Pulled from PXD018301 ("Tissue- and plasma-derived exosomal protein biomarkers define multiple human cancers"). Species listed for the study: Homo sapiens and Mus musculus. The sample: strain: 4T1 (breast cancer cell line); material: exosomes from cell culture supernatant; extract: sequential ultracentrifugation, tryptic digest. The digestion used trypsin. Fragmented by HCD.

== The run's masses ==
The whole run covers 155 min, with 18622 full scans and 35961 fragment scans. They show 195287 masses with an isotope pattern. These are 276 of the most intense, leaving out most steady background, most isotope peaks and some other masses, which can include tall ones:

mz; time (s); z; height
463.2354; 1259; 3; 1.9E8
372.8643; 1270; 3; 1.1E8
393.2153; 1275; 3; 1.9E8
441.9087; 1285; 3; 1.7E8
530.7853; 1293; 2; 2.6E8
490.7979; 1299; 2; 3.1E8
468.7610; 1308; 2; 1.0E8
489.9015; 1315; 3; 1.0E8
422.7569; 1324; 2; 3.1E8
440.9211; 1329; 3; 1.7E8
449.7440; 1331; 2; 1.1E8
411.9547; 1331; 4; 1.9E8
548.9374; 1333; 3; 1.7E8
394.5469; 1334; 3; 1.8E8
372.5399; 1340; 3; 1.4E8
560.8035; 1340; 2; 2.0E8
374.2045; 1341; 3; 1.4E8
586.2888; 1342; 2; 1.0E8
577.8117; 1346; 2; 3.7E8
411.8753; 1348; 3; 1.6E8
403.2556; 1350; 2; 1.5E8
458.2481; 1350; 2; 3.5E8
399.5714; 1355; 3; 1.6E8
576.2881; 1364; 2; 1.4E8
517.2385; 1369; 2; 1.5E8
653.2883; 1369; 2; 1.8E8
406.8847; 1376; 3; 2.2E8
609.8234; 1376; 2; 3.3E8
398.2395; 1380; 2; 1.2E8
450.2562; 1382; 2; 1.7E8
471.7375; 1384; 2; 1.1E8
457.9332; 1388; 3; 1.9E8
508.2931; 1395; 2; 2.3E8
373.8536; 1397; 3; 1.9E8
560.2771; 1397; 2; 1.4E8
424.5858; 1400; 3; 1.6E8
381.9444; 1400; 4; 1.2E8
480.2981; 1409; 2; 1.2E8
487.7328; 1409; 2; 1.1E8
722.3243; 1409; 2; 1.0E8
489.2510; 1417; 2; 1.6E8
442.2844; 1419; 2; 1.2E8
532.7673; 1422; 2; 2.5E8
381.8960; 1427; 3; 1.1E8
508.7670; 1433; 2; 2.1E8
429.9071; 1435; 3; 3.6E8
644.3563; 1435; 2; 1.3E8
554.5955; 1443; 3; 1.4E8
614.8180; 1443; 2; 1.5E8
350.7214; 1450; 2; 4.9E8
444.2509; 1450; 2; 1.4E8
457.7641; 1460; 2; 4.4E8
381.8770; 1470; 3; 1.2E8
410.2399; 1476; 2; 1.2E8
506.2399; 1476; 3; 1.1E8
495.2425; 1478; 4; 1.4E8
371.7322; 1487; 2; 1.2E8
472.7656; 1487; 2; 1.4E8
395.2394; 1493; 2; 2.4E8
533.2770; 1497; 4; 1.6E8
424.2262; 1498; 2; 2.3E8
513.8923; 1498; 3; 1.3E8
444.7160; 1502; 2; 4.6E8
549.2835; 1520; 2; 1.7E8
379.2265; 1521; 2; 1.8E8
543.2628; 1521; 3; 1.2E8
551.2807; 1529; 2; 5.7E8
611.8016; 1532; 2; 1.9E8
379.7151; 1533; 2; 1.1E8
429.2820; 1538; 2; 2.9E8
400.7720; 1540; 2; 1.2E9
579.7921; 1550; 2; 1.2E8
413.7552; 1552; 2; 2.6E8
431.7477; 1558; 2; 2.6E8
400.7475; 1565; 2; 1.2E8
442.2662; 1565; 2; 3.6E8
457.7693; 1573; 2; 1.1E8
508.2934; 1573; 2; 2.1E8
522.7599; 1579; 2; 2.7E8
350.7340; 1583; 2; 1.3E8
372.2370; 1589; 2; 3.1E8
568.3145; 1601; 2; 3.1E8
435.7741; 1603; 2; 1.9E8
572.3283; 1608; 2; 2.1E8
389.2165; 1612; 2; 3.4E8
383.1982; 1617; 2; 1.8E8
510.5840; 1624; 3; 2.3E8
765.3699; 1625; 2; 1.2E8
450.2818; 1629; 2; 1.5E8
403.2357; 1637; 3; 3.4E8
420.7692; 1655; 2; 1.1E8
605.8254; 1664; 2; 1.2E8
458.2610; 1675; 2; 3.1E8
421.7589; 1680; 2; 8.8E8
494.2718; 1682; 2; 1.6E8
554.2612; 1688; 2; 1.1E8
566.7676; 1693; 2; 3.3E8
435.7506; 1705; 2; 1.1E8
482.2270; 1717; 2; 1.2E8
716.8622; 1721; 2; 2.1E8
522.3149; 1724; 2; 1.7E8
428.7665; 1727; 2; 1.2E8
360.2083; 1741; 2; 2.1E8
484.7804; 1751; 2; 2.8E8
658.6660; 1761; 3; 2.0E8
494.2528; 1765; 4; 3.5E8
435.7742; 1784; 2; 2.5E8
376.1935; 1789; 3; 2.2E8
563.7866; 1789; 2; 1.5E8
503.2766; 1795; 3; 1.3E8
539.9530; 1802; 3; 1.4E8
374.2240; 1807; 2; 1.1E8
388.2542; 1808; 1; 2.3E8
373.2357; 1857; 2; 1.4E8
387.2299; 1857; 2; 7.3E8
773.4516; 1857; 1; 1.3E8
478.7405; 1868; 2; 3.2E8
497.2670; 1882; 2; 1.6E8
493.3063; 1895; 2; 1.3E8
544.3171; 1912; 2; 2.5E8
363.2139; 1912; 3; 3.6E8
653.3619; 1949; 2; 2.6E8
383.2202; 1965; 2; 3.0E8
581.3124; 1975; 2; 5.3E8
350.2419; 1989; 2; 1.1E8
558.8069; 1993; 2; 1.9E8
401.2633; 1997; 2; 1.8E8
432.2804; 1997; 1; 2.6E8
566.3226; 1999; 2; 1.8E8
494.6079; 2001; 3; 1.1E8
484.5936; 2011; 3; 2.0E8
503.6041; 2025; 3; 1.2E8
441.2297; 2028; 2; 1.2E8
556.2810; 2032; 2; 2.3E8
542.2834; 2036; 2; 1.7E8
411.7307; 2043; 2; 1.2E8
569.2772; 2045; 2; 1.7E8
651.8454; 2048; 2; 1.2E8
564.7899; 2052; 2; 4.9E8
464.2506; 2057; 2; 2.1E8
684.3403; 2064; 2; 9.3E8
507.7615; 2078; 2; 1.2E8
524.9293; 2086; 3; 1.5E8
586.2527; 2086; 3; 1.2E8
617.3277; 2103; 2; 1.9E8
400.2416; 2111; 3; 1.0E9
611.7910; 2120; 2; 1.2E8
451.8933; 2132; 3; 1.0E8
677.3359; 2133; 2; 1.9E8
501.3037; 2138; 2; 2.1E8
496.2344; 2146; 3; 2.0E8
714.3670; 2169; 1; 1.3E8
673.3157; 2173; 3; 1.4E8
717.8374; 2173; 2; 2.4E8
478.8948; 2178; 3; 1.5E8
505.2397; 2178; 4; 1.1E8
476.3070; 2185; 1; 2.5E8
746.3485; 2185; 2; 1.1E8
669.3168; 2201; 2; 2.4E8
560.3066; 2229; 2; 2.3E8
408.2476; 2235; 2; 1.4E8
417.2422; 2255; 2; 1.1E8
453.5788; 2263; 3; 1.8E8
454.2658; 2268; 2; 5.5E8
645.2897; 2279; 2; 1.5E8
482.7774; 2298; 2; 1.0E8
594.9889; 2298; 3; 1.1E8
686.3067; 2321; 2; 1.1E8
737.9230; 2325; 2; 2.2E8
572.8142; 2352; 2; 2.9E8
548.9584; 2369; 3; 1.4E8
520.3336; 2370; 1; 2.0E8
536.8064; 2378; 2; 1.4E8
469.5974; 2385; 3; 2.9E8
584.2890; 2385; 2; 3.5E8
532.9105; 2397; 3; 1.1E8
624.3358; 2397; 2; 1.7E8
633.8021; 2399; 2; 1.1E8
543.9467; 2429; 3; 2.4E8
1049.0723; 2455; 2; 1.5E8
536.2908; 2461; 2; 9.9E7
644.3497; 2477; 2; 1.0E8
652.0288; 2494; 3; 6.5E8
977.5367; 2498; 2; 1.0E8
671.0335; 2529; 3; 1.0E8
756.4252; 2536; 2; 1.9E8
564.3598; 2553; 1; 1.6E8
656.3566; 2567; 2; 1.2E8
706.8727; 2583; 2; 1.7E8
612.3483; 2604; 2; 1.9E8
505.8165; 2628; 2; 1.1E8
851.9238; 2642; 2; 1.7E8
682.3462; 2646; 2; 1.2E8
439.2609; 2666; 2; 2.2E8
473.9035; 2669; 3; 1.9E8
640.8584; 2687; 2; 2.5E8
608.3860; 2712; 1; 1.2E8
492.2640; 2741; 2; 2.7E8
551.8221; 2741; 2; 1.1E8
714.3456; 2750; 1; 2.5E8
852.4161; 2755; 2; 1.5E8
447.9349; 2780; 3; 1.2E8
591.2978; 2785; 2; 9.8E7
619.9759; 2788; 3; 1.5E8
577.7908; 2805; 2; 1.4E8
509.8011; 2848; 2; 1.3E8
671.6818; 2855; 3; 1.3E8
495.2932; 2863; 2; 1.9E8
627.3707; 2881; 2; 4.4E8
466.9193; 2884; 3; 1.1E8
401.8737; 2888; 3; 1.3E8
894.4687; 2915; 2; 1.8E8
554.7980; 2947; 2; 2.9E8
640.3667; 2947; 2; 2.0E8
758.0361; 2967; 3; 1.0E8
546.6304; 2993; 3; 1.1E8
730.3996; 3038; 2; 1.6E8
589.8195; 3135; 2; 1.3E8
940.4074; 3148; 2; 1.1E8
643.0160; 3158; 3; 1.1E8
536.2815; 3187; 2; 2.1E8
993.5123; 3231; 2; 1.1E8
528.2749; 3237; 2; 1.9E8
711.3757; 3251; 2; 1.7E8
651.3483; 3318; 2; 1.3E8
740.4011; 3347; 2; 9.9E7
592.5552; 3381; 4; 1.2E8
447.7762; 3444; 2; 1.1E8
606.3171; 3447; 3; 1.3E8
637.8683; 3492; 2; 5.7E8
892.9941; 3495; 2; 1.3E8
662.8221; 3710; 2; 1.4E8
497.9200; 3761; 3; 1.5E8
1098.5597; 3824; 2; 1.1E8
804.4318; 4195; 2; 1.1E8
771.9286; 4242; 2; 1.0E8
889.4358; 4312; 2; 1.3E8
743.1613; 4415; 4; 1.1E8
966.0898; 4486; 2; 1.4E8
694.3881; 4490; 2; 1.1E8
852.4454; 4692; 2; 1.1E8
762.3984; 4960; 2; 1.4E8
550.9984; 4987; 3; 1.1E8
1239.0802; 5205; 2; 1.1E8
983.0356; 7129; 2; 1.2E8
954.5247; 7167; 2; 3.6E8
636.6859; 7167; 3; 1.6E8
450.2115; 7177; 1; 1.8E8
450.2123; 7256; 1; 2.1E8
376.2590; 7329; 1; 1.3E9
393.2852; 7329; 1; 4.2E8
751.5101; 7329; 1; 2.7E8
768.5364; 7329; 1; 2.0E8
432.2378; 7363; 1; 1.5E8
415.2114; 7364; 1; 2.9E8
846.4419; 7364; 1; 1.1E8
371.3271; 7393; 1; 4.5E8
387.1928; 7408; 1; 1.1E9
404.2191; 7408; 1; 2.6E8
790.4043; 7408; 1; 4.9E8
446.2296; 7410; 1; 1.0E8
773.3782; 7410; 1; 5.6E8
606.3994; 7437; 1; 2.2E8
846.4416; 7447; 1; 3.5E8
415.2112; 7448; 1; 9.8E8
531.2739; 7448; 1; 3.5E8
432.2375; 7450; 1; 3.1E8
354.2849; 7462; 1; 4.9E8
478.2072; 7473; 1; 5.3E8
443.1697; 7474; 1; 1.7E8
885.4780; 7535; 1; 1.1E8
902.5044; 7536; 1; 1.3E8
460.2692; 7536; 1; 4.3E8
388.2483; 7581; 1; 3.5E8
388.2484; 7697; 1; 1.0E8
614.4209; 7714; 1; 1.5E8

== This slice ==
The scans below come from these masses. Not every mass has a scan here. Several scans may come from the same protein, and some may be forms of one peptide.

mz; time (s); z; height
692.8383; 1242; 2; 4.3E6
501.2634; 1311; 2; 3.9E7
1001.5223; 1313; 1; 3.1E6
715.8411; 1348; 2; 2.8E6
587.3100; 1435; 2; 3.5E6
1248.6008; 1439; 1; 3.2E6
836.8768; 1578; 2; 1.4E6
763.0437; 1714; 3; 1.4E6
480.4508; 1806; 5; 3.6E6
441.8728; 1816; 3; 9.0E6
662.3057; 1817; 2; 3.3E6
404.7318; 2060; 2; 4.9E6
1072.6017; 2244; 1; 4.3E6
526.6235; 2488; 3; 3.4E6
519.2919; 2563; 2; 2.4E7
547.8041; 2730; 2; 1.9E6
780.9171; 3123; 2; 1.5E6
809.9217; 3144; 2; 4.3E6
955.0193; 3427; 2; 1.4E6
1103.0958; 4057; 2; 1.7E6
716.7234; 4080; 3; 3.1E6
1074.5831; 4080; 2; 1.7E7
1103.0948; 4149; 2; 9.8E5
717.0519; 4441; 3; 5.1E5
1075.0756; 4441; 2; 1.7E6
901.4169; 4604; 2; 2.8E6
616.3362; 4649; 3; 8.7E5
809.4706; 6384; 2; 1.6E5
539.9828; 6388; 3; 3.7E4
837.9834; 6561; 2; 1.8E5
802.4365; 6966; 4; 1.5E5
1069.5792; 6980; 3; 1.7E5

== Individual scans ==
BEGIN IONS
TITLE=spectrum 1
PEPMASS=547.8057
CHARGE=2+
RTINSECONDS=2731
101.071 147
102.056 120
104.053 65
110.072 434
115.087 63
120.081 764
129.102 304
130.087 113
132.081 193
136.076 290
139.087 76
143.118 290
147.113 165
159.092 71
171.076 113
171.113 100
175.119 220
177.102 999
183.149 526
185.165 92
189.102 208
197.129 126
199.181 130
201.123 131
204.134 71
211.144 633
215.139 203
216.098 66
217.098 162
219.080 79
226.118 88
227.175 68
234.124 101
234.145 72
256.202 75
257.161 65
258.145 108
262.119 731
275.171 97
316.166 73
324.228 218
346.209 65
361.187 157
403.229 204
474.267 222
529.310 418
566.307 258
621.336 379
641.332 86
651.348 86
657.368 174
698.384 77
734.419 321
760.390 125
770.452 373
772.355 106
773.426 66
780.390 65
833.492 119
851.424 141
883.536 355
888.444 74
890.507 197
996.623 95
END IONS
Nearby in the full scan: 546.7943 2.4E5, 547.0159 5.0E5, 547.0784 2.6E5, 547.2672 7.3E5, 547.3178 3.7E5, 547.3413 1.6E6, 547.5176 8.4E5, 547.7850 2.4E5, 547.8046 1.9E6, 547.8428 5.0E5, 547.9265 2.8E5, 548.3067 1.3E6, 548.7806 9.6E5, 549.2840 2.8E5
Fragment annotation: y1 (147.113); y2 (275.171); y3 (346.209); y4 (403.229); y7 (734.419); y8 (833.492); y9 (890.507); b2 (262.119); b3 (361.187); b4 (474.267); b5 (621.336); y1-18 (129.102); y1-17 (130.087); y2-18 (257.161); y2-17 (258.145); a1 (177.102); a2 (234.124); imm. Q (101.071); imm. F (120.081)
Sequence: (cam)-FGVIFAGAQK, probable, 85%
From: Phosphoserine aminotransferase (Psat1, Q99K85)

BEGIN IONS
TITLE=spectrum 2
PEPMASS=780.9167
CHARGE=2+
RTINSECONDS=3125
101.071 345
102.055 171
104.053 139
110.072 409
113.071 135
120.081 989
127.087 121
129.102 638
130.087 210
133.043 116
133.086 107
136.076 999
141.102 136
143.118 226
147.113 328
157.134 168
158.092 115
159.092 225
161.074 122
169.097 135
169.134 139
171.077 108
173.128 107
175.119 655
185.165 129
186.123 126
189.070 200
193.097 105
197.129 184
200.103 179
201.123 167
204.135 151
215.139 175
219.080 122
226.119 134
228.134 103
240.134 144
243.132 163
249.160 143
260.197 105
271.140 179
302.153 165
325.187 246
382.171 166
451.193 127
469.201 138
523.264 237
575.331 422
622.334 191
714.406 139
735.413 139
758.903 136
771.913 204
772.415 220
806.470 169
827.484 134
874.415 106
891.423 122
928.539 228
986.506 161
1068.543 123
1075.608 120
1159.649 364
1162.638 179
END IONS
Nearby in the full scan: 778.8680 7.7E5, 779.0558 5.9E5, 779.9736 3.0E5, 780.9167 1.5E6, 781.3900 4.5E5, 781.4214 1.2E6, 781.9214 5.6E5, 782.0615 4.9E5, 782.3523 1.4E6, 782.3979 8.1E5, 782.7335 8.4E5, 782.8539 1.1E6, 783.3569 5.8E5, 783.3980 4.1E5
Fragment annotation: y1 (175.119); y5 (575.331); b4 (382.171); b5 (469.201); b9 (986.506); y1-17 (158.092); y6-17 (714.406); y7-17 (827.484); y8-17 (928.539); y9-17 (1075.608); y10-17 (1162.638); b5-18 (451.193); a3 (226.119); precursor-18^2 (771.913); AAQ internal (271.140); imm. Q (101.071); imm. F (120.081); precursor-18^2 isotope (772.415)
Sequence: (pyro)-QAAQSFTLRPVGFR, probable, 90%
From: Integrin beta-5 (Itgb5, O70309)

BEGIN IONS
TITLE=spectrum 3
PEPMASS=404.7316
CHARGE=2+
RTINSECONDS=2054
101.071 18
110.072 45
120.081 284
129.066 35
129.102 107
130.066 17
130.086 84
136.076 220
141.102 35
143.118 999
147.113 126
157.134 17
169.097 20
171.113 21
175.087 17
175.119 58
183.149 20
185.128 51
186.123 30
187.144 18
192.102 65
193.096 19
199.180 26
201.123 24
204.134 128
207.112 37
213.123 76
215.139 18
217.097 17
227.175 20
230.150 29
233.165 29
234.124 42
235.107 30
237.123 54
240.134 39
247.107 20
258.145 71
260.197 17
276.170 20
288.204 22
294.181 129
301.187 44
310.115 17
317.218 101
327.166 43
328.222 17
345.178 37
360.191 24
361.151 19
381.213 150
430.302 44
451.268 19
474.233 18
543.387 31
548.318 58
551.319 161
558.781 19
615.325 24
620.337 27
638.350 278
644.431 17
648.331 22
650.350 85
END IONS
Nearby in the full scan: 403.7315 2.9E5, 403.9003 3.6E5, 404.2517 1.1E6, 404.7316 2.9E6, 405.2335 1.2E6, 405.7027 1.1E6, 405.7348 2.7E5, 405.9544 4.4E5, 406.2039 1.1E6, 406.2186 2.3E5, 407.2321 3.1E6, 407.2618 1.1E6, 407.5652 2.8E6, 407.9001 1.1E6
Fragment annotation: y1 (147.113); y2 (294.181); y3 (381.213); y5 (551.319); y6 (638.350); b1 (171.113); b2 (258.145); y1-18 (129.102); y1-17 (130.086); y2-18 (276.170); y6-18 (620.337); b2-18 (240.134); a1 (143.118); a2 (230.150); LS internal (201.123); SF-28 internal (207.112); SF-18 internal (217.097); SF internal (235.107); SGLS internal (345.178); imm. F (120.081)
Sequence: (cam)-LSGLSFK, probable, 85%
From: MARCKS-related protein (Marcksl1, P28667)

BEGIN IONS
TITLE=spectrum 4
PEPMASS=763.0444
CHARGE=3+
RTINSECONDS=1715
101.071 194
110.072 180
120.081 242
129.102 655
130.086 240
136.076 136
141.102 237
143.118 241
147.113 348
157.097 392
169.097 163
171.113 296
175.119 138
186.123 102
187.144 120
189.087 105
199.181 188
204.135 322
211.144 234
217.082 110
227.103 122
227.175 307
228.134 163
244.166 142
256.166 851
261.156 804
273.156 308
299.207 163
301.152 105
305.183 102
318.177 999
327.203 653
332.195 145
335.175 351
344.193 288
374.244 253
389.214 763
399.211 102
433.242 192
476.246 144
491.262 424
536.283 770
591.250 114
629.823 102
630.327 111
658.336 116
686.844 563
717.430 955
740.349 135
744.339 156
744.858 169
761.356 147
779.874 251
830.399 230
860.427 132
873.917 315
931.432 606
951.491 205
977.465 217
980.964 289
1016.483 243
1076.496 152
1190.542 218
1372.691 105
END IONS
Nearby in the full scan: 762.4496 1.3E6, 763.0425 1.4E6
Fragment annotation: y1 (147.113); y3 (305.183); y4 (433.242); y9 (977.465); y12^2 (629.823); y13^2 (658.336); y14 (1372.691); y14^2 (686.844); y16^2 (779.874); y17^2 (830.399); y18^2 (873.917); y19^2 (931.432); y20^2 (980.964); y21^2 (1016.483); b2 (157.097); b3 (256.166); b4 (327.203); y1-17 (130.086); a2 (129.102); a4 (299.207); imm. Q (101.071); y12^2 isotope (630.327)
Sequence: GVVAVDSTAN(deam)GGPALGSREDQSAK, secure, 98%
From: Amino acid transporter (Slc1a5, Q3UFR4)

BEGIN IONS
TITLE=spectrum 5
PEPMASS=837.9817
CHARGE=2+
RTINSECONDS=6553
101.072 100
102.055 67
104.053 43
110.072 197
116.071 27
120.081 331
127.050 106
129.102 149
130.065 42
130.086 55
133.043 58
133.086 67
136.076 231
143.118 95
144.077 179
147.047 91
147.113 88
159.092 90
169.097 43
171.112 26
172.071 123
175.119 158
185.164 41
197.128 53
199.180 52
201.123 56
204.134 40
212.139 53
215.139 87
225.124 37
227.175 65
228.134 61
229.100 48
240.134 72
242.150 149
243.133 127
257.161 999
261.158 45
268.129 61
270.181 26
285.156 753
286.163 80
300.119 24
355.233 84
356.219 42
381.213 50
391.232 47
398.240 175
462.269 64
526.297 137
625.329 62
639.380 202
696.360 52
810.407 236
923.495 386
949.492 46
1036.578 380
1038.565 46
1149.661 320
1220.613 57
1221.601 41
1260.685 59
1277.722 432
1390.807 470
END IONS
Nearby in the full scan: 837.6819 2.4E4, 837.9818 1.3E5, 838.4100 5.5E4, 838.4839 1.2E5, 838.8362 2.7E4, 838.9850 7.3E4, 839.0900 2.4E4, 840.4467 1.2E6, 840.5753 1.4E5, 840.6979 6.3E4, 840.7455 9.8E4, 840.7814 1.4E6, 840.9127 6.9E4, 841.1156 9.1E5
Fragment annotation: y1 (175.119); y4 (462.269); y5 (625.329); y6 (696.360); y7 (810.407); y8 (923.495); y9 (1036.578); y10 (1149.661); y11 (1277.722); y12 (1390.807); b1 (172.071); b2 (285.156); b3 (398.240); b4 (526.297); b5 (639.380); y11-17 (1260.685); b2-17 (268.129); b3-17 (381.213); a1 (144.077); a2 (257.161); II-28 internal (199.180); SI internal (201.123); II internal (227.175); IN internal (228.134); IQ internal (242.150); IIQ internal (355.233); imm. Q (101.072); imm. Y (136.076)
Sequence: (cam)-NIIQLIINAYSSIR, probable, 90%
From: Integrin beta-5 (Itgb5, O70309)

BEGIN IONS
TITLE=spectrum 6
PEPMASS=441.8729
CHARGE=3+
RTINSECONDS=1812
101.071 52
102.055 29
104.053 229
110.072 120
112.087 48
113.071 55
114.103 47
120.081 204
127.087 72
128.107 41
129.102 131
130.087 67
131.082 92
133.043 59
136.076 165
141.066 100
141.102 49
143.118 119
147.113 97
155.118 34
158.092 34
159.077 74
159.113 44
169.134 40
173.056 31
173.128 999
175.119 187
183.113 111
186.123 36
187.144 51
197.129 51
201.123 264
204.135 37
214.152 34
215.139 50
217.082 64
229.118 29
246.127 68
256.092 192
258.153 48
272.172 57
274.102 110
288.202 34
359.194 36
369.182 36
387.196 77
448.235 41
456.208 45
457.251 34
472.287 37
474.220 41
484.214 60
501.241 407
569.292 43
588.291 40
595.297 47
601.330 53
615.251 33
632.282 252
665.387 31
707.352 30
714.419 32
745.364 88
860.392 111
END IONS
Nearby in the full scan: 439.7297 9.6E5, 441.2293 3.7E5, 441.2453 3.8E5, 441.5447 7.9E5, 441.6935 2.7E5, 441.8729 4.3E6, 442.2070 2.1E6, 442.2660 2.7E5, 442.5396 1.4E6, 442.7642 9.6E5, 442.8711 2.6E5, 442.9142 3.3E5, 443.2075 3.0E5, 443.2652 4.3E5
Fragment annotation: y1 (175.119); b6 (632.282); b7 (745.364); b8 (860.392); b9^2 (474.220); y1-17 (158.092); b6-17 (615.251); imm. R-17 (112.087)
Sequence: DSVSKDIDSSDR, probable, 90%
From: E3 ubiquitin-protein ligase RNF168 (RNF168, Q8IYW5, Homo sapiens)

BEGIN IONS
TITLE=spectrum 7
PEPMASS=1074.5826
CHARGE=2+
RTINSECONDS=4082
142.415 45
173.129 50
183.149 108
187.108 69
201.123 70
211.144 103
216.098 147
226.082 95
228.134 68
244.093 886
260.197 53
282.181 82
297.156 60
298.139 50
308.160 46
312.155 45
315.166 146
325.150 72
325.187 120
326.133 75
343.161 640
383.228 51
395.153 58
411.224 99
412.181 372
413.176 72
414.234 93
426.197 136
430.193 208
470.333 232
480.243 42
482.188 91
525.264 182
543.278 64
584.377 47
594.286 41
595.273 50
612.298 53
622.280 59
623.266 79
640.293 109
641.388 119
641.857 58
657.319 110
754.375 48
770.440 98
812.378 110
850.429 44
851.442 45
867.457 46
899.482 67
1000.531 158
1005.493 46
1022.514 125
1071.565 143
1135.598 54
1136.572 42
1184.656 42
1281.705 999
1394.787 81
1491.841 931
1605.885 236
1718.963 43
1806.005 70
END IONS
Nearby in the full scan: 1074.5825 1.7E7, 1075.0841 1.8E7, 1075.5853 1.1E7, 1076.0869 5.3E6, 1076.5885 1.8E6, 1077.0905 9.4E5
Fragment annotation: y2 (260.197); y4 (470.333); y5 (584.377); y7 (770.440); y8 (899.482); y9 (1000.531); y10 (1071.565); y11 (1184.656); y12 (1281.705); y13 (1394.787); y14 (1491.841); y15 (1605.885); y16 (1718.963); y17 (1806.005); b2 (244.093); b3 (343.161); b4 (430.193); b5 (543.278); b6 (657.319); b7 (754.375); b8 (867.457); b2-18 (226.082); b3-18 (325.150); b3-17 (326.133); b4-18 (412.181); b5-18 (525.264); b6-17 (640.293); b8-17 (850.429); a2 (216.098); a3 (315.166); SL-28 internal (173.129); PL-28 internal (183.149); VS internal (187.108); SL internal (201.123); PL internal (211.144); LN internal (228.134); PLA internal (282.181); LNP internal (325.187); PLAT internal (383.228); VSLN internal (414.234)
Sequence: NEVSLNPLPLATEEGNPLLK, secure, 99%
From: Amino acid transporter (Slc1a5, Q3UFR4)

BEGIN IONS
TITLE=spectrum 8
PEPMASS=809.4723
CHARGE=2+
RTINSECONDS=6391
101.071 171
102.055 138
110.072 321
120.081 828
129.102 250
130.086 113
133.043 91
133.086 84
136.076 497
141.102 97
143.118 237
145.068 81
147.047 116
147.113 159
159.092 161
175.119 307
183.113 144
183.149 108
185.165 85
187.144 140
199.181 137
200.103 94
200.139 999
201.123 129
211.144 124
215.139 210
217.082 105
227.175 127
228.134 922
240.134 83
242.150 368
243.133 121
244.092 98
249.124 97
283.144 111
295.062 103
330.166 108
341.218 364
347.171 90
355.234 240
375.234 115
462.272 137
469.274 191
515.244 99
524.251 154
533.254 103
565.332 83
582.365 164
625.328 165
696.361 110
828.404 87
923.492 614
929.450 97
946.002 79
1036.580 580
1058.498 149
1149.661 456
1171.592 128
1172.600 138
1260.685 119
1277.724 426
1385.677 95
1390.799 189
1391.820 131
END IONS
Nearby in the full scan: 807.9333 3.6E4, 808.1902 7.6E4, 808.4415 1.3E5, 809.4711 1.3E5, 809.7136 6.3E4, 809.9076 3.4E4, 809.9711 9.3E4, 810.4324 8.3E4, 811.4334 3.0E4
Relative to scan 5, this peptide measures about 57.02 Da lighter. Recurring here: that scan's y4, y5, y6, y8, y9, y10, y11 and y12. Moved by the same mass: that scan's b2 to 228.134, b3 to 341.218, b4 to 469.274, b5 to 582.365.
Fragment annotation: y1 (175.119); y3 (375.234); y4 (462.272); y5 (625.328); y6 (696.361); y8 (923.492); y9 (1036.580); y10 (1149.661); y11 (1277.724); y12 (1390.799); b2 (228.134); b3 (341.218); b4 (469.274); b5 (582.365); y11-17 (1260.685); b5-17 (565.332); a2 (200.139); SI-18 internal (183.113); II-28 internal (199.181); SI internal (201.123); II internal (227.175); IQ internal (242.150); IIQ internal (355.234); imm. Q (101.071); imm. Y (136.076)
Sequence: NIIQLIINAYSSIR, secure, 99%
From: Integrin beta-5 (Itgb5, O70309)

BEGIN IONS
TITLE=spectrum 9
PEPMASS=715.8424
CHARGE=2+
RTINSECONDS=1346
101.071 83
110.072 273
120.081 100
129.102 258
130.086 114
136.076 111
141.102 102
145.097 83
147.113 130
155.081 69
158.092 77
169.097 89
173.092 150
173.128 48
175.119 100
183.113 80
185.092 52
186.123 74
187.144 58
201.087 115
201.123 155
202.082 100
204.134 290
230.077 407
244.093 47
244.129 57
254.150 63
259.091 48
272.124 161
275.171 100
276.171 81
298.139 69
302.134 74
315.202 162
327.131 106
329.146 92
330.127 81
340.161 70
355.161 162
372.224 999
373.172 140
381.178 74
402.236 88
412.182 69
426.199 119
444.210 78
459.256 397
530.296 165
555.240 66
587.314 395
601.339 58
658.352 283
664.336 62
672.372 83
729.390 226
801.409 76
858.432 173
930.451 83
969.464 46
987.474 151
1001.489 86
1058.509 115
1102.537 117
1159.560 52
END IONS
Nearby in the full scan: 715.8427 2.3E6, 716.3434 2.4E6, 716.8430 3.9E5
Fragment annotation: none made
Sequence: no peptide assigned

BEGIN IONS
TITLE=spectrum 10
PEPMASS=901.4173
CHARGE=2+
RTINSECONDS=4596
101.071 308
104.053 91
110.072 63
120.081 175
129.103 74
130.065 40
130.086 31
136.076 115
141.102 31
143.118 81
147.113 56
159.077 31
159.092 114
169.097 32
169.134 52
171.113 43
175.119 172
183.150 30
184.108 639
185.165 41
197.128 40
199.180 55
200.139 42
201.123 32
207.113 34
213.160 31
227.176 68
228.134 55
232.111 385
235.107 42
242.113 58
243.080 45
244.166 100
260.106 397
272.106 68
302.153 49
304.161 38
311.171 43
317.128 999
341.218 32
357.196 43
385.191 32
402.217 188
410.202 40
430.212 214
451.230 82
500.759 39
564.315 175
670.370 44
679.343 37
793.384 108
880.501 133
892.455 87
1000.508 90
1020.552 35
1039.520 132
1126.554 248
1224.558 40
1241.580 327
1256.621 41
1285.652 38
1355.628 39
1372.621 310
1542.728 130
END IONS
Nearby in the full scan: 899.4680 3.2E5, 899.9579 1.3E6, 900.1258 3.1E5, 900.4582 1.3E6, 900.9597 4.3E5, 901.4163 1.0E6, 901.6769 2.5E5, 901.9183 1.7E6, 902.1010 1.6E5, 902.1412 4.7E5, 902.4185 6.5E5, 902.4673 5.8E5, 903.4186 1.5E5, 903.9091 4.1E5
Fragment annotation: none made
Sequence: no reliable match

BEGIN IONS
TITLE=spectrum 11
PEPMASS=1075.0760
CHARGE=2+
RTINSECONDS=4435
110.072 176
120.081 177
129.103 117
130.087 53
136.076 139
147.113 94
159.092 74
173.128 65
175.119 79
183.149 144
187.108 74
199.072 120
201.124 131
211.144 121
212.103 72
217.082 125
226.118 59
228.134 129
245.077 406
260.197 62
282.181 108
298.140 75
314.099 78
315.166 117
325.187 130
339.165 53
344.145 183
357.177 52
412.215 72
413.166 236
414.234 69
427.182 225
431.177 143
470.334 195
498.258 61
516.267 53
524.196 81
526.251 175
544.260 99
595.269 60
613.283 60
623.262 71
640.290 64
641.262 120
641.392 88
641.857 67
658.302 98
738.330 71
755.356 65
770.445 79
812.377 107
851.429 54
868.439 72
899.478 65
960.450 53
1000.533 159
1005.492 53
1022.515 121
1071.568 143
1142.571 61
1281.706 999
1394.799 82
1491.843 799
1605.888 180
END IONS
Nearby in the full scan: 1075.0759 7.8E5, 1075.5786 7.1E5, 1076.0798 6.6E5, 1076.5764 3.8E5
Against scan 7, this peptide measures about 0.99 Da heavier. The peaks in common include scan 7's y7, y8, y9, y10, y12, y13, y14 and y15. Shifted by that mass: scan 7's b2 to 245.077, b3 to 344.145, b4 to 431.177, b5 to 544.260, b6 to 658.302.
Fragment annotation: y1 (147.113); y2 (260.197); y4 (470.334); y6 (641.392); y7 (770.445); y8 (899.478); y9 (1000.533); y10 (1071.568); y12 (1281.706); y13 (1394.799); y14 (1491.843); y15 (1605.888); b2 (245.077); b3 (344.145); b4 (431.177); b5 (544.260); b6 (658.302); b7 (755.356); b8 (868.439); y1-18 (129.103); y1-17 (130.087); b4-18 (413.166); b5-18 (526.251); b6-18 (640.290); b7-17 (738.330); a2 (217.082); a5 (516.267); SL-28 internal (173.128); PL-28 internal (183.149); VS internal (187.108); SL internal (201.124); PL internal (211.144); NP internal (212.103); LN internal (228.134); PLA internal (282.181); SLN internal (315.166); LNP internal (325.187); VSLN internal (414.234)
Sequence: N(deam)EVSLNPLPLATEEGNPLLK, secure, 98%
From: Amino acid transporter (Slc1a5, Q3UFR4)

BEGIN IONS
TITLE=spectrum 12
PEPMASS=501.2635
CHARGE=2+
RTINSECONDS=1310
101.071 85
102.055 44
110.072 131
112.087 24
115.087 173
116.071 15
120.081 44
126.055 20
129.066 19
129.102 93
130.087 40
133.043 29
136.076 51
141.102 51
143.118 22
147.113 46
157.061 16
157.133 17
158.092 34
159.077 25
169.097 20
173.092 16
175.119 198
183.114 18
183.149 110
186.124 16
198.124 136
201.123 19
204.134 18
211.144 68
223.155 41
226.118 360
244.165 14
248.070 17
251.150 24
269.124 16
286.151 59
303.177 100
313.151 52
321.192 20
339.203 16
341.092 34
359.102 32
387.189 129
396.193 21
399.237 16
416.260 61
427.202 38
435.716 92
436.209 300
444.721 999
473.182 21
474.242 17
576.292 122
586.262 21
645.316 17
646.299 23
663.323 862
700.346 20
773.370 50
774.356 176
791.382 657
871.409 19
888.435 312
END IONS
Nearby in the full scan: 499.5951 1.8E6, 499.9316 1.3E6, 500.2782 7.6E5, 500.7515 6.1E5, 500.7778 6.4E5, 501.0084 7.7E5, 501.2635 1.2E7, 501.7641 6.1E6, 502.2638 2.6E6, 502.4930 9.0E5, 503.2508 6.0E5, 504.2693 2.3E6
Fragment annotation: y1 (175.119); y2 (303.177); y3 (416.260); y4 (576.292); y5 (663.323); y6 (791.382); y6^2 (396.193); y7 (888.435); y7^2 (444.721); b2 (211.144); b3 (339.203); b5 (586.262); y1-17 (158.092); y2-17 (286.151); y3-17 (399.237); y5-18 (645.316); y5-17 (646.299); y6-18 (773.370); y6-17 (774.356); y6-18^2 (387.189); y7-17 (871.409); y7-18^2 (435.716); y7-17^2 (436.209); b3-18 (321.192); a2 (183.149); PQ-28 internal (198.124); PQ internal (226.118); SC(cam) internal (248.070); PQS internal (313.151); PQSC(cam) internal (473.182); imm. Q (101.071); imm. R-17 (112.087); imm. C(cam) (133.043)
Sequence: IPQSC(cam)IQR, secure, 99%
From: Amino acid transporter (Slc1a5, Q3UFR4)

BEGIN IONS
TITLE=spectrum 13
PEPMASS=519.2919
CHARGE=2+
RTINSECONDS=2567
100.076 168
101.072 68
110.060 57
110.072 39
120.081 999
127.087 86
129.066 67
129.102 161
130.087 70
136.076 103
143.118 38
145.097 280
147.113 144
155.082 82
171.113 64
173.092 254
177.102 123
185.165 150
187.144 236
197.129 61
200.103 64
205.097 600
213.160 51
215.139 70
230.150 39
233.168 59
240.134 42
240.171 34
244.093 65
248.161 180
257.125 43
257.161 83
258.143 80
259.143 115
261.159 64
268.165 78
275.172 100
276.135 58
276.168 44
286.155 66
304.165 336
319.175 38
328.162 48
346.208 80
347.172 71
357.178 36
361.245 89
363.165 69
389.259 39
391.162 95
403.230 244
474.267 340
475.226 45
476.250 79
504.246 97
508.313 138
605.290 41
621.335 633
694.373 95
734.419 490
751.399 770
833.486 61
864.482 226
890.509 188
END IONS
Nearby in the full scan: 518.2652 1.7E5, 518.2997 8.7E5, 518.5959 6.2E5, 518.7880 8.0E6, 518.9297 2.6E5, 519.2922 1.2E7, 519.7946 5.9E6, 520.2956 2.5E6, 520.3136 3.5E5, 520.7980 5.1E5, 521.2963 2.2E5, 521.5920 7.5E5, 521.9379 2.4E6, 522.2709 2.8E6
Compared with scan 1, this peptide measures about 57.03 Da lighter. Shared peaks include that scan's y1, y2, y3, y4, y7, y8 and y9. Shifted by that mass: scan 1's b2 to 205.097, b3 to 304.165.
Fragment annotation: y1 (147.113); y2 (275.172); y3 (346.208); y4 (403.230); y5 (474.267); y6 (621.335); y7 (734.419); y8 (833.486); y9 (890.509); b2 (205.097); b3 (304.165); y1-18 (129.102); y1-17 (130.087); y2-18 (257.161); y2-17 (258.143); b3-18 (286.155); a2 (177.102); a3 (276.168); AG internal (129.066); VI-28 internal (185.165); AQ internal (200.103); VI internal (213.160); GAQ internal (257.125); IF internal (261.159); FAG internal (276.135); AGAQ internal (328.162); FAGA internal (347.172); imm. Q (101.072); imm. F (120.081)
Sequence: FGVIFAGAQK, secure, 99%
From: Phosphoserine aminotransferase (Psat1, Q99K85)

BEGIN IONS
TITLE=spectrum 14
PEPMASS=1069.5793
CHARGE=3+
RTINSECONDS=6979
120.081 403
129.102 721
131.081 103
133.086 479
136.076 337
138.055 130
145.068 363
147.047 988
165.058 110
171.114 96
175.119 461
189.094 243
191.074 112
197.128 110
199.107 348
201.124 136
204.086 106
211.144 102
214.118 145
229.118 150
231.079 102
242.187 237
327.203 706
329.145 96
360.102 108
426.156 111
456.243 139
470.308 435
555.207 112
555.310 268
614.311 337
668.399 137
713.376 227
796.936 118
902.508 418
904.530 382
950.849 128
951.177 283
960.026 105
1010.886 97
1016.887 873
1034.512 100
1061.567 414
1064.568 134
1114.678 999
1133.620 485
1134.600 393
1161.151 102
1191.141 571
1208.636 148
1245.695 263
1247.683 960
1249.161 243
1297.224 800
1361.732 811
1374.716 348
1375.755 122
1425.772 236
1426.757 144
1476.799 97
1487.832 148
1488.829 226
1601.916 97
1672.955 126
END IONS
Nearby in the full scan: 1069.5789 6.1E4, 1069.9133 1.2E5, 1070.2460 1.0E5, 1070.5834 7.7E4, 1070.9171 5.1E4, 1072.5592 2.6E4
Fragment annotation: y1 (175.119); y10 (1061.567); y11 (1208.636); y16^2 (902.508); y17^2 (960.026); y20^2 (1133.620); y21^2 (1191.141); y22^2 (1247.683); y23^2 (1297.224); y24^2 (1361.732); y25^2 (1425.772); y27^3 (1016.887); b6 (614.311); b7 (713.376); y15-18 (1672.955); b19-18^2 (1064.568); a2 (131.081); PTK internal (327.203); PTKE internal (456.243); PTKEV internal (555.310); PTKEVL internal (668.399); imm. F (120.081)
Sequence: SAPTKEVLDSFLDLVRNIFPSNLVSAAFR, probable, 90%
From: Amino acid transporter (Slc1a5, Q3UFR4)

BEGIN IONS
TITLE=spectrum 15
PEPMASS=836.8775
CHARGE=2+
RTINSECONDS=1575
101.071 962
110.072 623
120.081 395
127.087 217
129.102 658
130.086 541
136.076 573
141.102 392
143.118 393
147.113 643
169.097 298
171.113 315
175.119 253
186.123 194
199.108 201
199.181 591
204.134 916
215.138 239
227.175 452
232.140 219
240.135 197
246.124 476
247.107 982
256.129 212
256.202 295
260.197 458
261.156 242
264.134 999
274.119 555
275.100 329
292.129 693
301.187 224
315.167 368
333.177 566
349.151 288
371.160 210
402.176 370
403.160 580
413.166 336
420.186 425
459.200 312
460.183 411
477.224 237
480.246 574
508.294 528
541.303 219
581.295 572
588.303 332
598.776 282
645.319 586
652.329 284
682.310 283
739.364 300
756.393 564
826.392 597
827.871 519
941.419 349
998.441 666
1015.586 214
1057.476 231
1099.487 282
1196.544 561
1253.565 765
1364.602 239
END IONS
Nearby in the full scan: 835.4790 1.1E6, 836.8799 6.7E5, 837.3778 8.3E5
Fragment annotation: y1 (147.113); y2 (333.177); y3 (480.246); y4 (581.295); y5 (652.329); y6 (739.364); y7 (826.392); y8 (941.419); y9 (998.441); y10 (1099.487); y11 (1196.544); y11^2 (598.776); y12 (1253.565); b2 (292.129); b3 (420.186); y1-18 (129.102); y1-17 (130.086); y2-18 (315.167); y13-17 (1364.602); y13-18^2 (682.310); b2-18 (274.119); b2-17 (275.100); b3-18 (402.176); b3-17 (403.160); b4-18 (459.200); b4-17 (460.183); a1 (101.071); a2 (264.134); precursor-18^2 (827.871); PT-28 internal (171.113); PT internal (199.108); GPT internal (256.129); YQG internal (349.151); imm. F (120.081); imm. Y (136.076)
Sequence: QYQGPTGDSSATFE(cam)K, favoured, 70%; else QYQGPTGDSSATFEK(cam), outside chance, 5%
The site of the modification is ambiguous.
From: Amino acid transporter (Slc1a5, Q3UFR4), if the peptide is right

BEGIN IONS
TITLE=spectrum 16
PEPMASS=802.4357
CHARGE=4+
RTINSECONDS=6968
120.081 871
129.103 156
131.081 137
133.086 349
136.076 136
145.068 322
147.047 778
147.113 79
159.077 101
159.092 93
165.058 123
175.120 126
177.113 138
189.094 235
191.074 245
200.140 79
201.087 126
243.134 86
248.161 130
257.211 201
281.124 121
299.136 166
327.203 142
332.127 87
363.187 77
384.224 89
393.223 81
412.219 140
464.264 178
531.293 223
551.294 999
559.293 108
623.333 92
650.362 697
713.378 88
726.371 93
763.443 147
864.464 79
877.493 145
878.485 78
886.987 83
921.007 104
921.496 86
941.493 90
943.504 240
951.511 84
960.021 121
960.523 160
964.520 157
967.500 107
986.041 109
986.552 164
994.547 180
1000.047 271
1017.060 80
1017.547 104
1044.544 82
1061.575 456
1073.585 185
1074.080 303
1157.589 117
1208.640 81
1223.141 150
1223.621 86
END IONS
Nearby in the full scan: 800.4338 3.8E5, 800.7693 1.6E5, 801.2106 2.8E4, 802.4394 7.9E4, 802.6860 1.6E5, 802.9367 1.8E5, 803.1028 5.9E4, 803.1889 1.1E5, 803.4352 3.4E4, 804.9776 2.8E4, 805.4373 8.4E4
The same neutral mass as scan 14, in a different charge state and at about the same time. Recurring here: scan 14's b7, y1, y10, y11 and y17^2.
Fragment annotation: y1 (175.120); y3 (393.223); y4 (464.264); y5 (551.294); y6 (650.362); y7 (763.443); y8 (877.493); y9 (964.520); y10 (1061.575); y10^2 (531.293); y11 (1208.640); y17^2 (960.021); b2 (159.077); b7 (713.378); b9 (941.493); b17^2 (943.504); b18^2 (1000.047); b19^2 (1073.585); y10-17 (1044.544); y17-17^2 (951.511); b11-18 (1157.589); a2 (131.081); PSN-18 internal (281.124); PSN internal (299.136); PTK internal (327.203); PSNL internal (412.219); imm. F (120.081); y17^2 isotope (960.523); b19^2 isotope (1074.080)
Sequence: SAPTKEVLDSFLDLVRNIFPSNLVSAAFR, secure, 99%
From: Amino acid transporter (Slc1a5, Q3UFR4)

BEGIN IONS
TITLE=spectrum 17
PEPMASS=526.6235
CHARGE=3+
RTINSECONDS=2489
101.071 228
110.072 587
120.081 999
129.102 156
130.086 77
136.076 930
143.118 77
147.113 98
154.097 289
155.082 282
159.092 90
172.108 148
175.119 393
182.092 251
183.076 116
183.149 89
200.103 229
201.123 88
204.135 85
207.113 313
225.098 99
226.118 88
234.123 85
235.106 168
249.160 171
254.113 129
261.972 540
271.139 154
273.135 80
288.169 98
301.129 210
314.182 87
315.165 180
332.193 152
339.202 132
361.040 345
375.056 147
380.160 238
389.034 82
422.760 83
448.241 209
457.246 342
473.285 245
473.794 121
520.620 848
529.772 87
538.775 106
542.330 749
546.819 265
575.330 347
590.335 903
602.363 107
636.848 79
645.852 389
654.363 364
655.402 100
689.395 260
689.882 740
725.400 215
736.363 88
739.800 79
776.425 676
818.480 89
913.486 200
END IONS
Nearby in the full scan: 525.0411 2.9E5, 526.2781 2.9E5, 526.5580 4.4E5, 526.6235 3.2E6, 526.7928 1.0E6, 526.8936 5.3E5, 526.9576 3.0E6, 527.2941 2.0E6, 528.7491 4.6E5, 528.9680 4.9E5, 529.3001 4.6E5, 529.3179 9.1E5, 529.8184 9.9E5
Fragment annotation: y1 (175.119); y5 (575.330); y5^2 (288.169); y7^2 (422.760); y8^2 (473.285); y9^2 (546.819); y10^2 (590.335); y11^2 (654.363); y12^2 (689.882); y13^2 (725.400); b2 (200.103); b3 (271.139); y11-17^2 (645.852); b2-18 (182.092); b2-17 (183.076); b3-17 (254.113); a1 (101.071); a2 (172.108); precursor-18^3 (520.620); SF-28 internal (207.113); SF internal (235.106); imm. F (120.081)
Sequence: QAAQSFTLRPVGFR, secure, 99%
From: Integrin beta-5 (Itgb5, O70309)

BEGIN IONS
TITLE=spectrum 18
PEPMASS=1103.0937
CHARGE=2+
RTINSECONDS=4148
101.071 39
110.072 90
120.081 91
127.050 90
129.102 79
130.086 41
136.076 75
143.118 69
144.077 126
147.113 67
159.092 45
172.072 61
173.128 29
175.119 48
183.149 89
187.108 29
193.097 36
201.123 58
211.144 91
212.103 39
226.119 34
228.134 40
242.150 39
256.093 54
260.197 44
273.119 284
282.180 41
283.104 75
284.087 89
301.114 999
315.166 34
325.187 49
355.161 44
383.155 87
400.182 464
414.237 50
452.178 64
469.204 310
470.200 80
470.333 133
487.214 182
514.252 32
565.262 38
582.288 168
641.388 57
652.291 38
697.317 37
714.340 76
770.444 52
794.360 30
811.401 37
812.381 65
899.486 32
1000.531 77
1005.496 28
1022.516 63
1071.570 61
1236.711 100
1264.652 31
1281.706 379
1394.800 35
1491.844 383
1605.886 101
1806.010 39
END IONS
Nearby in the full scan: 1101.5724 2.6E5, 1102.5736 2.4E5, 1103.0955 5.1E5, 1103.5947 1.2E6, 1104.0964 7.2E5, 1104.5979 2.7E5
Relative to scan 7, the neutral mass is about 57.02 Da heavier. The peaks in common include scan 7's y8, y9, y10, y12, y13, y14, y15 and y17. Shifted by that mass: scan 7's b2 to 301.114, b3 to 400.182, b4 to 487.214, b6 to 714.340, b7 to 811.401.
Fragment annotation: y1 (147.113); y2 (260.197); y4 (470.333); y7 (770.444); y8 (899.486); y9 (1000.531); y10 (1071.570); y12 (1281.706); y13 (1394.800); y14 (1491.844); y15 (1605.886); y17 (1806.010); b1 (172.072); b2 (301.114); b3 (400.182); b4 (487.214); b6 (714.340); b7 (811.401); y1-18 (129.102); y1-17 (130.086); b2-18 (283.104); b2-17 (284.087); b3-17 (383.155); b4-18 (469.204); b5-18 (582.288); b6-17 (697.317); a1 (144.077); a2 (273.119); SL-28 internal (173.128); PL-28 internal (183.149); VS internal (187.108); SL internal (201.123); PL internal (211.144); NP internal (212.103); LN internal (228.134); PLA internal (282.180); SLN internal (315.166); LNP internal (325.187); VSLN internal (414.237)
Sequence: (cam)-NEVSLNPLPLATEEGNPLLK, favoured, 80%; else NE(cam)VSLNPLPLATEEGNPLLK, outside chance, 5%
The site of the modification is ambiguous.
From: Amino acid transporter (Slc1a5, Q3UFR4)

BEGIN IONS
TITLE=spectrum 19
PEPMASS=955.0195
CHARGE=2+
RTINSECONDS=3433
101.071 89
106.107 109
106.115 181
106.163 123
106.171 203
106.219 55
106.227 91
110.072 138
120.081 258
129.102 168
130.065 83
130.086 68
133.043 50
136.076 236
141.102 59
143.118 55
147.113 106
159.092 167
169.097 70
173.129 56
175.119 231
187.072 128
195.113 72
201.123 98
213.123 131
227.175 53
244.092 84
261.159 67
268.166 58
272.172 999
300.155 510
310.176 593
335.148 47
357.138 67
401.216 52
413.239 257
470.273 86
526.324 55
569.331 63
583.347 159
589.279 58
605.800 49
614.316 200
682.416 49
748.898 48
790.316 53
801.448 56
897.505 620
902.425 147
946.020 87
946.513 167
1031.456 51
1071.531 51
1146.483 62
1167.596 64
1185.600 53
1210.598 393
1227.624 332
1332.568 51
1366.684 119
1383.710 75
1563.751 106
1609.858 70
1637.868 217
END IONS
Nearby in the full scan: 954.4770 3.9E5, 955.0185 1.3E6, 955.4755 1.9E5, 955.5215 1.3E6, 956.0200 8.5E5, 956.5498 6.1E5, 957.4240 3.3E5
Fragment annotation: y1 (175.119); y2 (272.172); y3 (401.216); y11 (1227.624); y11^2 (614.316); y13 (1383.710); y14^2 (748.898); y17^2 (897.505); b2 (187.072); b3 (300.155); b4 (413.239); b5 (526.324); b6 (583.347); b7 (682.416); b16 (1637.868); y11-17 (1210.598); y11-17^2 (605.800); y13-17 (1366.684); precursor-18^2 (946.020); precursor-17^2 (946.513); PA-28 internal (141.102); PA internal (169.097); LL internal (227.175); VPA internal (268.166); imm. F (120.081)
Sequence: DALLLGVPAGSNPFREPR, secure, 99%
From: Guanine nucleotide-binding protein G(I)/G(S)/G(O) subunit gamma-10 (Gng10, Q9CXP8)
Another precursor seems to contribute: WTC(cam)QWDLQYYEC(cam)R [z=2] - y2 (335.148); y5 (790.316); y7 (1031.456); y8 (1146.483); y9 (1332.568)

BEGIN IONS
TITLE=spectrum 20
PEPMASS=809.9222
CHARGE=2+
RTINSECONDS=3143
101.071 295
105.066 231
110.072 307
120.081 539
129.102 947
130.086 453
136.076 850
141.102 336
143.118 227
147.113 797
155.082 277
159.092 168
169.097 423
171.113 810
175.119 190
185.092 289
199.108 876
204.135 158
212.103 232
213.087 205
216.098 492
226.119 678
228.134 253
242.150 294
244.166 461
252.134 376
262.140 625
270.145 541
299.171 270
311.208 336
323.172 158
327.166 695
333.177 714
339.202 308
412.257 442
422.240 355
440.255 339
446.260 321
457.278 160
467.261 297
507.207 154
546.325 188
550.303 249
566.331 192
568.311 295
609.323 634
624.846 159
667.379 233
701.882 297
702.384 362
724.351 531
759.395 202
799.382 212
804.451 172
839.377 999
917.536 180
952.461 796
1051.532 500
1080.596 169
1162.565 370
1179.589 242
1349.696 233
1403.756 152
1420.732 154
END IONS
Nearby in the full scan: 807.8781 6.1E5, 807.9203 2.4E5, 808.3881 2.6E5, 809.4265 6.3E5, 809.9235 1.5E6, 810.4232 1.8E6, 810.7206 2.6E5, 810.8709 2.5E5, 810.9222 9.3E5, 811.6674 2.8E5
Fragment annotation: y1 (147.113); y2 (262.140); y3 (333.177); y4 (446.260); y5 (609.323); y6 (724.351); y7 (839.377); y8 (952.461); y9 (1051.532); y10 (1179.589); y12 (1349.696); y13 (1420.732); y14^2 (759.395); b2 (199.108); b3 (270.145); b4 (327.166); b5 (440.255); b6 (568.311); b7 (667.379); y1-18 (129.102); y1-17 (130.086); y10-17 (1162.565); b3-18 (252.134); b5-18 (422.240); b6-18 (550.303); a2 (171.113); a3 (242.150); a4 (299.171); a5 (412.257); PA-28 internal (141.102); PA internal (169.097); PAG internal (226.119); QV internal (228.134); PAGL internal (339.202); PAGLQ internal (467.261); LN(deam)DY internal (507.207); PAGLQV internal (566.331); imm. Q (101.071); imm. Y (136.076)
Sequence: TPAGLQVLN(deam)DYLADK, secure, 99%
From: Elongation factor 1-beta (Eef1b, O70251)

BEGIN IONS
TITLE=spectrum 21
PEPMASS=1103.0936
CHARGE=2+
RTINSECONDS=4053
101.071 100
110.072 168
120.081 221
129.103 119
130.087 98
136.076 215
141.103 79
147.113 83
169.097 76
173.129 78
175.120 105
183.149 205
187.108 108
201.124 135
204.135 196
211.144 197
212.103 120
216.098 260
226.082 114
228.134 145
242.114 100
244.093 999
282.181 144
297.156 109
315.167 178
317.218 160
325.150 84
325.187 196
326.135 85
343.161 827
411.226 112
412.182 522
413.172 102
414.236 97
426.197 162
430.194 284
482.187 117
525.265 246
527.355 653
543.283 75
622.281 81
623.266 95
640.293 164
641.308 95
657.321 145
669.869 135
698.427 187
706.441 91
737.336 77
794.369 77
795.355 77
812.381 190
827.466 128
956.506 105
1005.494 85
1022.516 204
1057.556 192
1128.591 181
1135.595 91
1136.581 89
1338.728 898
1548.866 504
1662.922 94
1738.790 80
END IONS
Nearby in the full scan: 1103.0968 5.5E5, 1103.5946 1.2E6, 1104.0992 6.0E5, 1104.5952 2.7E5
Fragment annotation: none made
Sequence: unassigned

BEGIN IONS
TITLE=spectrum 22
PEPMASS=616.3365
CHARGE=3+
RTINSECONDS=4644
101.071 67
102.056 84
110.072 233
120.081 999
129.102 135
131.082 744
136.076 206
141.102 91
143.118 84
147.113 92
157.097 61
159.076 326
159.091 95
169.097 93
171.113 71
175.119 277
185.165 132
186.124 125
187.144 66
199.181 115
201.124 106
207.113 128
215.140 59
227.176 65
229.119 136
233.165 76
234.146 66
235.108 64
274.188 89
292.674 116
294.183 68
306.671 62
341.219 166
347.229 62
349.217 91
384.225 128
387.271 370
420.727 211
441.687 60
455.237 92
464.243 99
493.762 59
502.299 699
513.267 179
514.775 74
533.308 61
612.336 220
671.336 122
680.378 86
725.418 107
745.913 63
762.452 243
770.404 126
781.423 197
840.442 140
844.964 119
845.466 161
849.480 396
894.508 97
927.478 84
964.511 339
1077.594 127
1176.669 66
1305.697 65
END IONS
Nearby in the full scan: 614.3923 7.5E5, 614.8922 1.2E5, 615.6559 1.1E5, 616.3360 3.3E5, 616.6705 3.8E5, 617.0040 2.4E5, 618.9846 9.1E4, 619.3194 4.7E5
Fragment annotation: y1 (175.119); y2 (274.188); y3 (387.271); y4 (502.299); y6 (762.452); y7 (849.480); y8 (964.511); y9 (1077.594); y10 (1176.669); y11 (1305.697); y12^2 (745.913); y14^2 (844.964); b2 (159.076); b6 (671.336); b7 (770.404); a2 (131.082); AP-28 internal (141.102); AP internal (169.097); EV-28 internal (201.124); SF-28 internal (207.113); EV internal (229.119); SF internal (235.108); PTK(cam) internal (384.225); PTK(cam)E internal (513.267); PTK(cam)EV internal (612.336); PTK(cam)EVL internal (725.418); imm. E (102.056); imm. F (120.081); y14^2 isotope (845.466)
Sequence: SAPTK(cam)EVLDSFLDLVR, uncertain, 60%; else SAPTKE(cam)VLDSFLDLVR, outside chance, 15%
The site of the modification is ambiguous.
From: Amino acid transporter (Slc1a5, Q3UFR4), if the peptide is right

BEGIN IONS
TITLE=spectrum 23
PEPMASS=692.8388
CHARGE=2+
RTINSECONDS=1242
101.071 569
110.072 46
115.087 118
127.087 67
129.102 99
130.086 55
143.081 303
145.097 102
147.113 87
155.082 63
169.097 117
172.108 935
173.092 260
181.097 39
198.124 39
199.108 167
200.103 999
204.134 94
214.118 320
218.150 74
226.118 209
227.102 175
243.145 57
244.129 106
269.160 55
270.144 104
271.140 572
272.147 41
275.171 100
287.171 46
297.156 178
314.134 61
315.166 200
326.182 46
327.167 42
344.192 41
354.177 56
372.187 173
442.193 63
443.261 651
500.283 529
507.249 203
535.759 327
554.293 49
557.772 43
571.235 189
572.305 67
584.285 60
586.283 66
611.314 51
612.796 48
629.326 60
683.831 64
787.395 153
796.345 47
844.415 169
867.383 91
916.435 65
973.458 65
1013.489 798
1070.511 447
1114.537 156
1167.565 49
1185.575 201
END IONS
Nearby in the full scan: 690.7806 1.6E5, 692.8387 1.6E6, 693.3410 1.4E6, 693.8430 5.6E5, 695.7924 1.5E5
Fragment annotation: y1 (147.113); y2 (218.150); y4 (443.261); y5 (572.305); y7 (787.395); y8 (916.435); y9 (1013.489); y9^2 (507.249); y10 (1114.537); y10^2 (557.772); y11 (1185.575); b2 (200.103); b3 (271.140); b4 (372.187); y1-18 (129.102); y1-17 (130.086); y5-18 (554.293); y11-18 (1167.565); y11-18^2 (584.285); b4-18 (354.177); b8-17 (796.345); a1 (101.071); a2 (172.108); a3 (243.145); a4 (344.192); precursor-18^2 (683.831); AA-28 internal (115.087); AA internal (143.081); AT-28 internal (145.097); AT-18 internal (155.082); AT internal (173.092); TP-18 internal (181.097); PQ-28 internal (198.124); TP internal (199.108); PQ internal (226.118); PE internal (227.102); AAT internal (244.129); ATP internal (270.144); PQA internal (297.156); PES internal (314.134); PESQ internal (442.193); PESQE internal (571.235)
Sequence: (cam)-AAATPESQEPQAK, favoured, 65%
From: MARCKS-related protein (Marcksl1, P28667), if the peptide is right

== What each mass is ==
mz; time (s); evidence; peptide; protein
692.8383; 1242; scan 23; (cam)-AAATPESQEPQAK (uncertain); Marcksl1, if the peptide is right
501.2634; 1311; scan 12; IPQSC(cam)IQR; Slc1a5
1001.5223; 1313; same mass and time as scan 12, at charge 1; IPQSC(cam)IQR; Slc1a5
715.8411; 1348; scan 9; not assigned; -
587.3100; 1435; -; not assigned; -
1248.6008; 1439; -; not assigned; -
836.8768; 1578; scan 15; QYQGPTGDSSATFE(cam)K (uncertain); Slc1a5, if the peptide is right
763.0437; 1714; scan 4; GVVAVDSTAN(deam)GGPALGSREDQSAK; Slc1a5
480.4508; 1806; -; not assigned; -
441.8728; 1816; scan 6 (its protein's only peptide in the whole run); DSVSKDIDSSDR; RNF168 (rests on one peptide)
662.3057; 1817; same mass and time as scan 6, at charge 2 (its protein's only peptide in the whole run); DSVSKDIDSSDR; RNF168 (rests on one peptide)
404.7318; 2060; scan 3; (cam)-LSGLSFK; Marcksl1
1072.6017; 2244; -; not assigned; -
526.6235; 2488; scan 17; QAAQSFTLRPVGFR; Itgb5
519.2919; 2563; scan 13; FGVIFAGAQK; Psat1
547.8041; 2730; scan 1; (cam)-FGVIFAGAQK; Psat1
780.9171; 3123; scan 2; (pyro)-QAAQSFTLRPVGFR; Itgb5
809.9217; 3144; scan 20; TPAGLQVLN(deam)DYLADK; Eef1b
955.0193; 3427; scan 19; DALLLGVPAGSNPFREPR; Gng10
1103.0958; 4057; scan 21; not assigned; -
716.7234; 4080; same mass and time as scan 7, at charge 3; NEVSLNPLPLATEEGNPLLK; Slc1a5
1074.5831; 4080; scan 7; NEVSLNPLPLATEEGNPLLK; Slc1a5
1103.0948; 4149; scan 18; (cam)-NEVSLNPLPLATEEGNPLLK (site uncertain); Slc1a5
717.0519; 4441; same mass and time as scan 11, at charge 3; N(deam)EVSLNPLPLATEEGNPLLK; Slc1a5
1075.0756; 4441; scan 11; N(deam)EVSLNPLPLATEEGNPLLK; Slc1a5
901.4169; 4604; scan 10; not assigned; -
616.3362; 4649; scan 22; SAPTK(cam)EVLDSFLDLVR (uncertain); Slc1a5, if the peptide is right
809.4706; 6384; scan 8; NIIQLIINAYSSIR; Itgb5
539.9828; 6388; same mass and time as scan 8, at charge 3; NIIQLIINAYSSIR; Itgb5
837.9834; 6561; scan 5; (cam)-NIIQLIINAYSSIR; Itgb5
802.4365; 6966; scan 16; SAPTKEVLDSFLDLVRNIFPSNLVSAAFR; Slc1a5
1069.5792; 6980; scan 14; SAPTKEVLDSFLDLVRNIFPSNLVSAAFR; Slc1a5

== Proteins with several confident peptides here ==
- Scans 2, 5, 8 and 17: 2 peptides of Integrin beta-5 (Itgb5, O70309). These scans cover residues 366-379 and 437-450 of its 798 residues.
- Scans 4, 7, 11, 12, 14, 16 and 18: 4 peptides of Amino acid transporter (Slc1a5, Q3UFR4). These scans cover residues 12-35, 177-205, 220-227 and 517-536 of its 555 residues. Scans 15 and 22 may belong here too.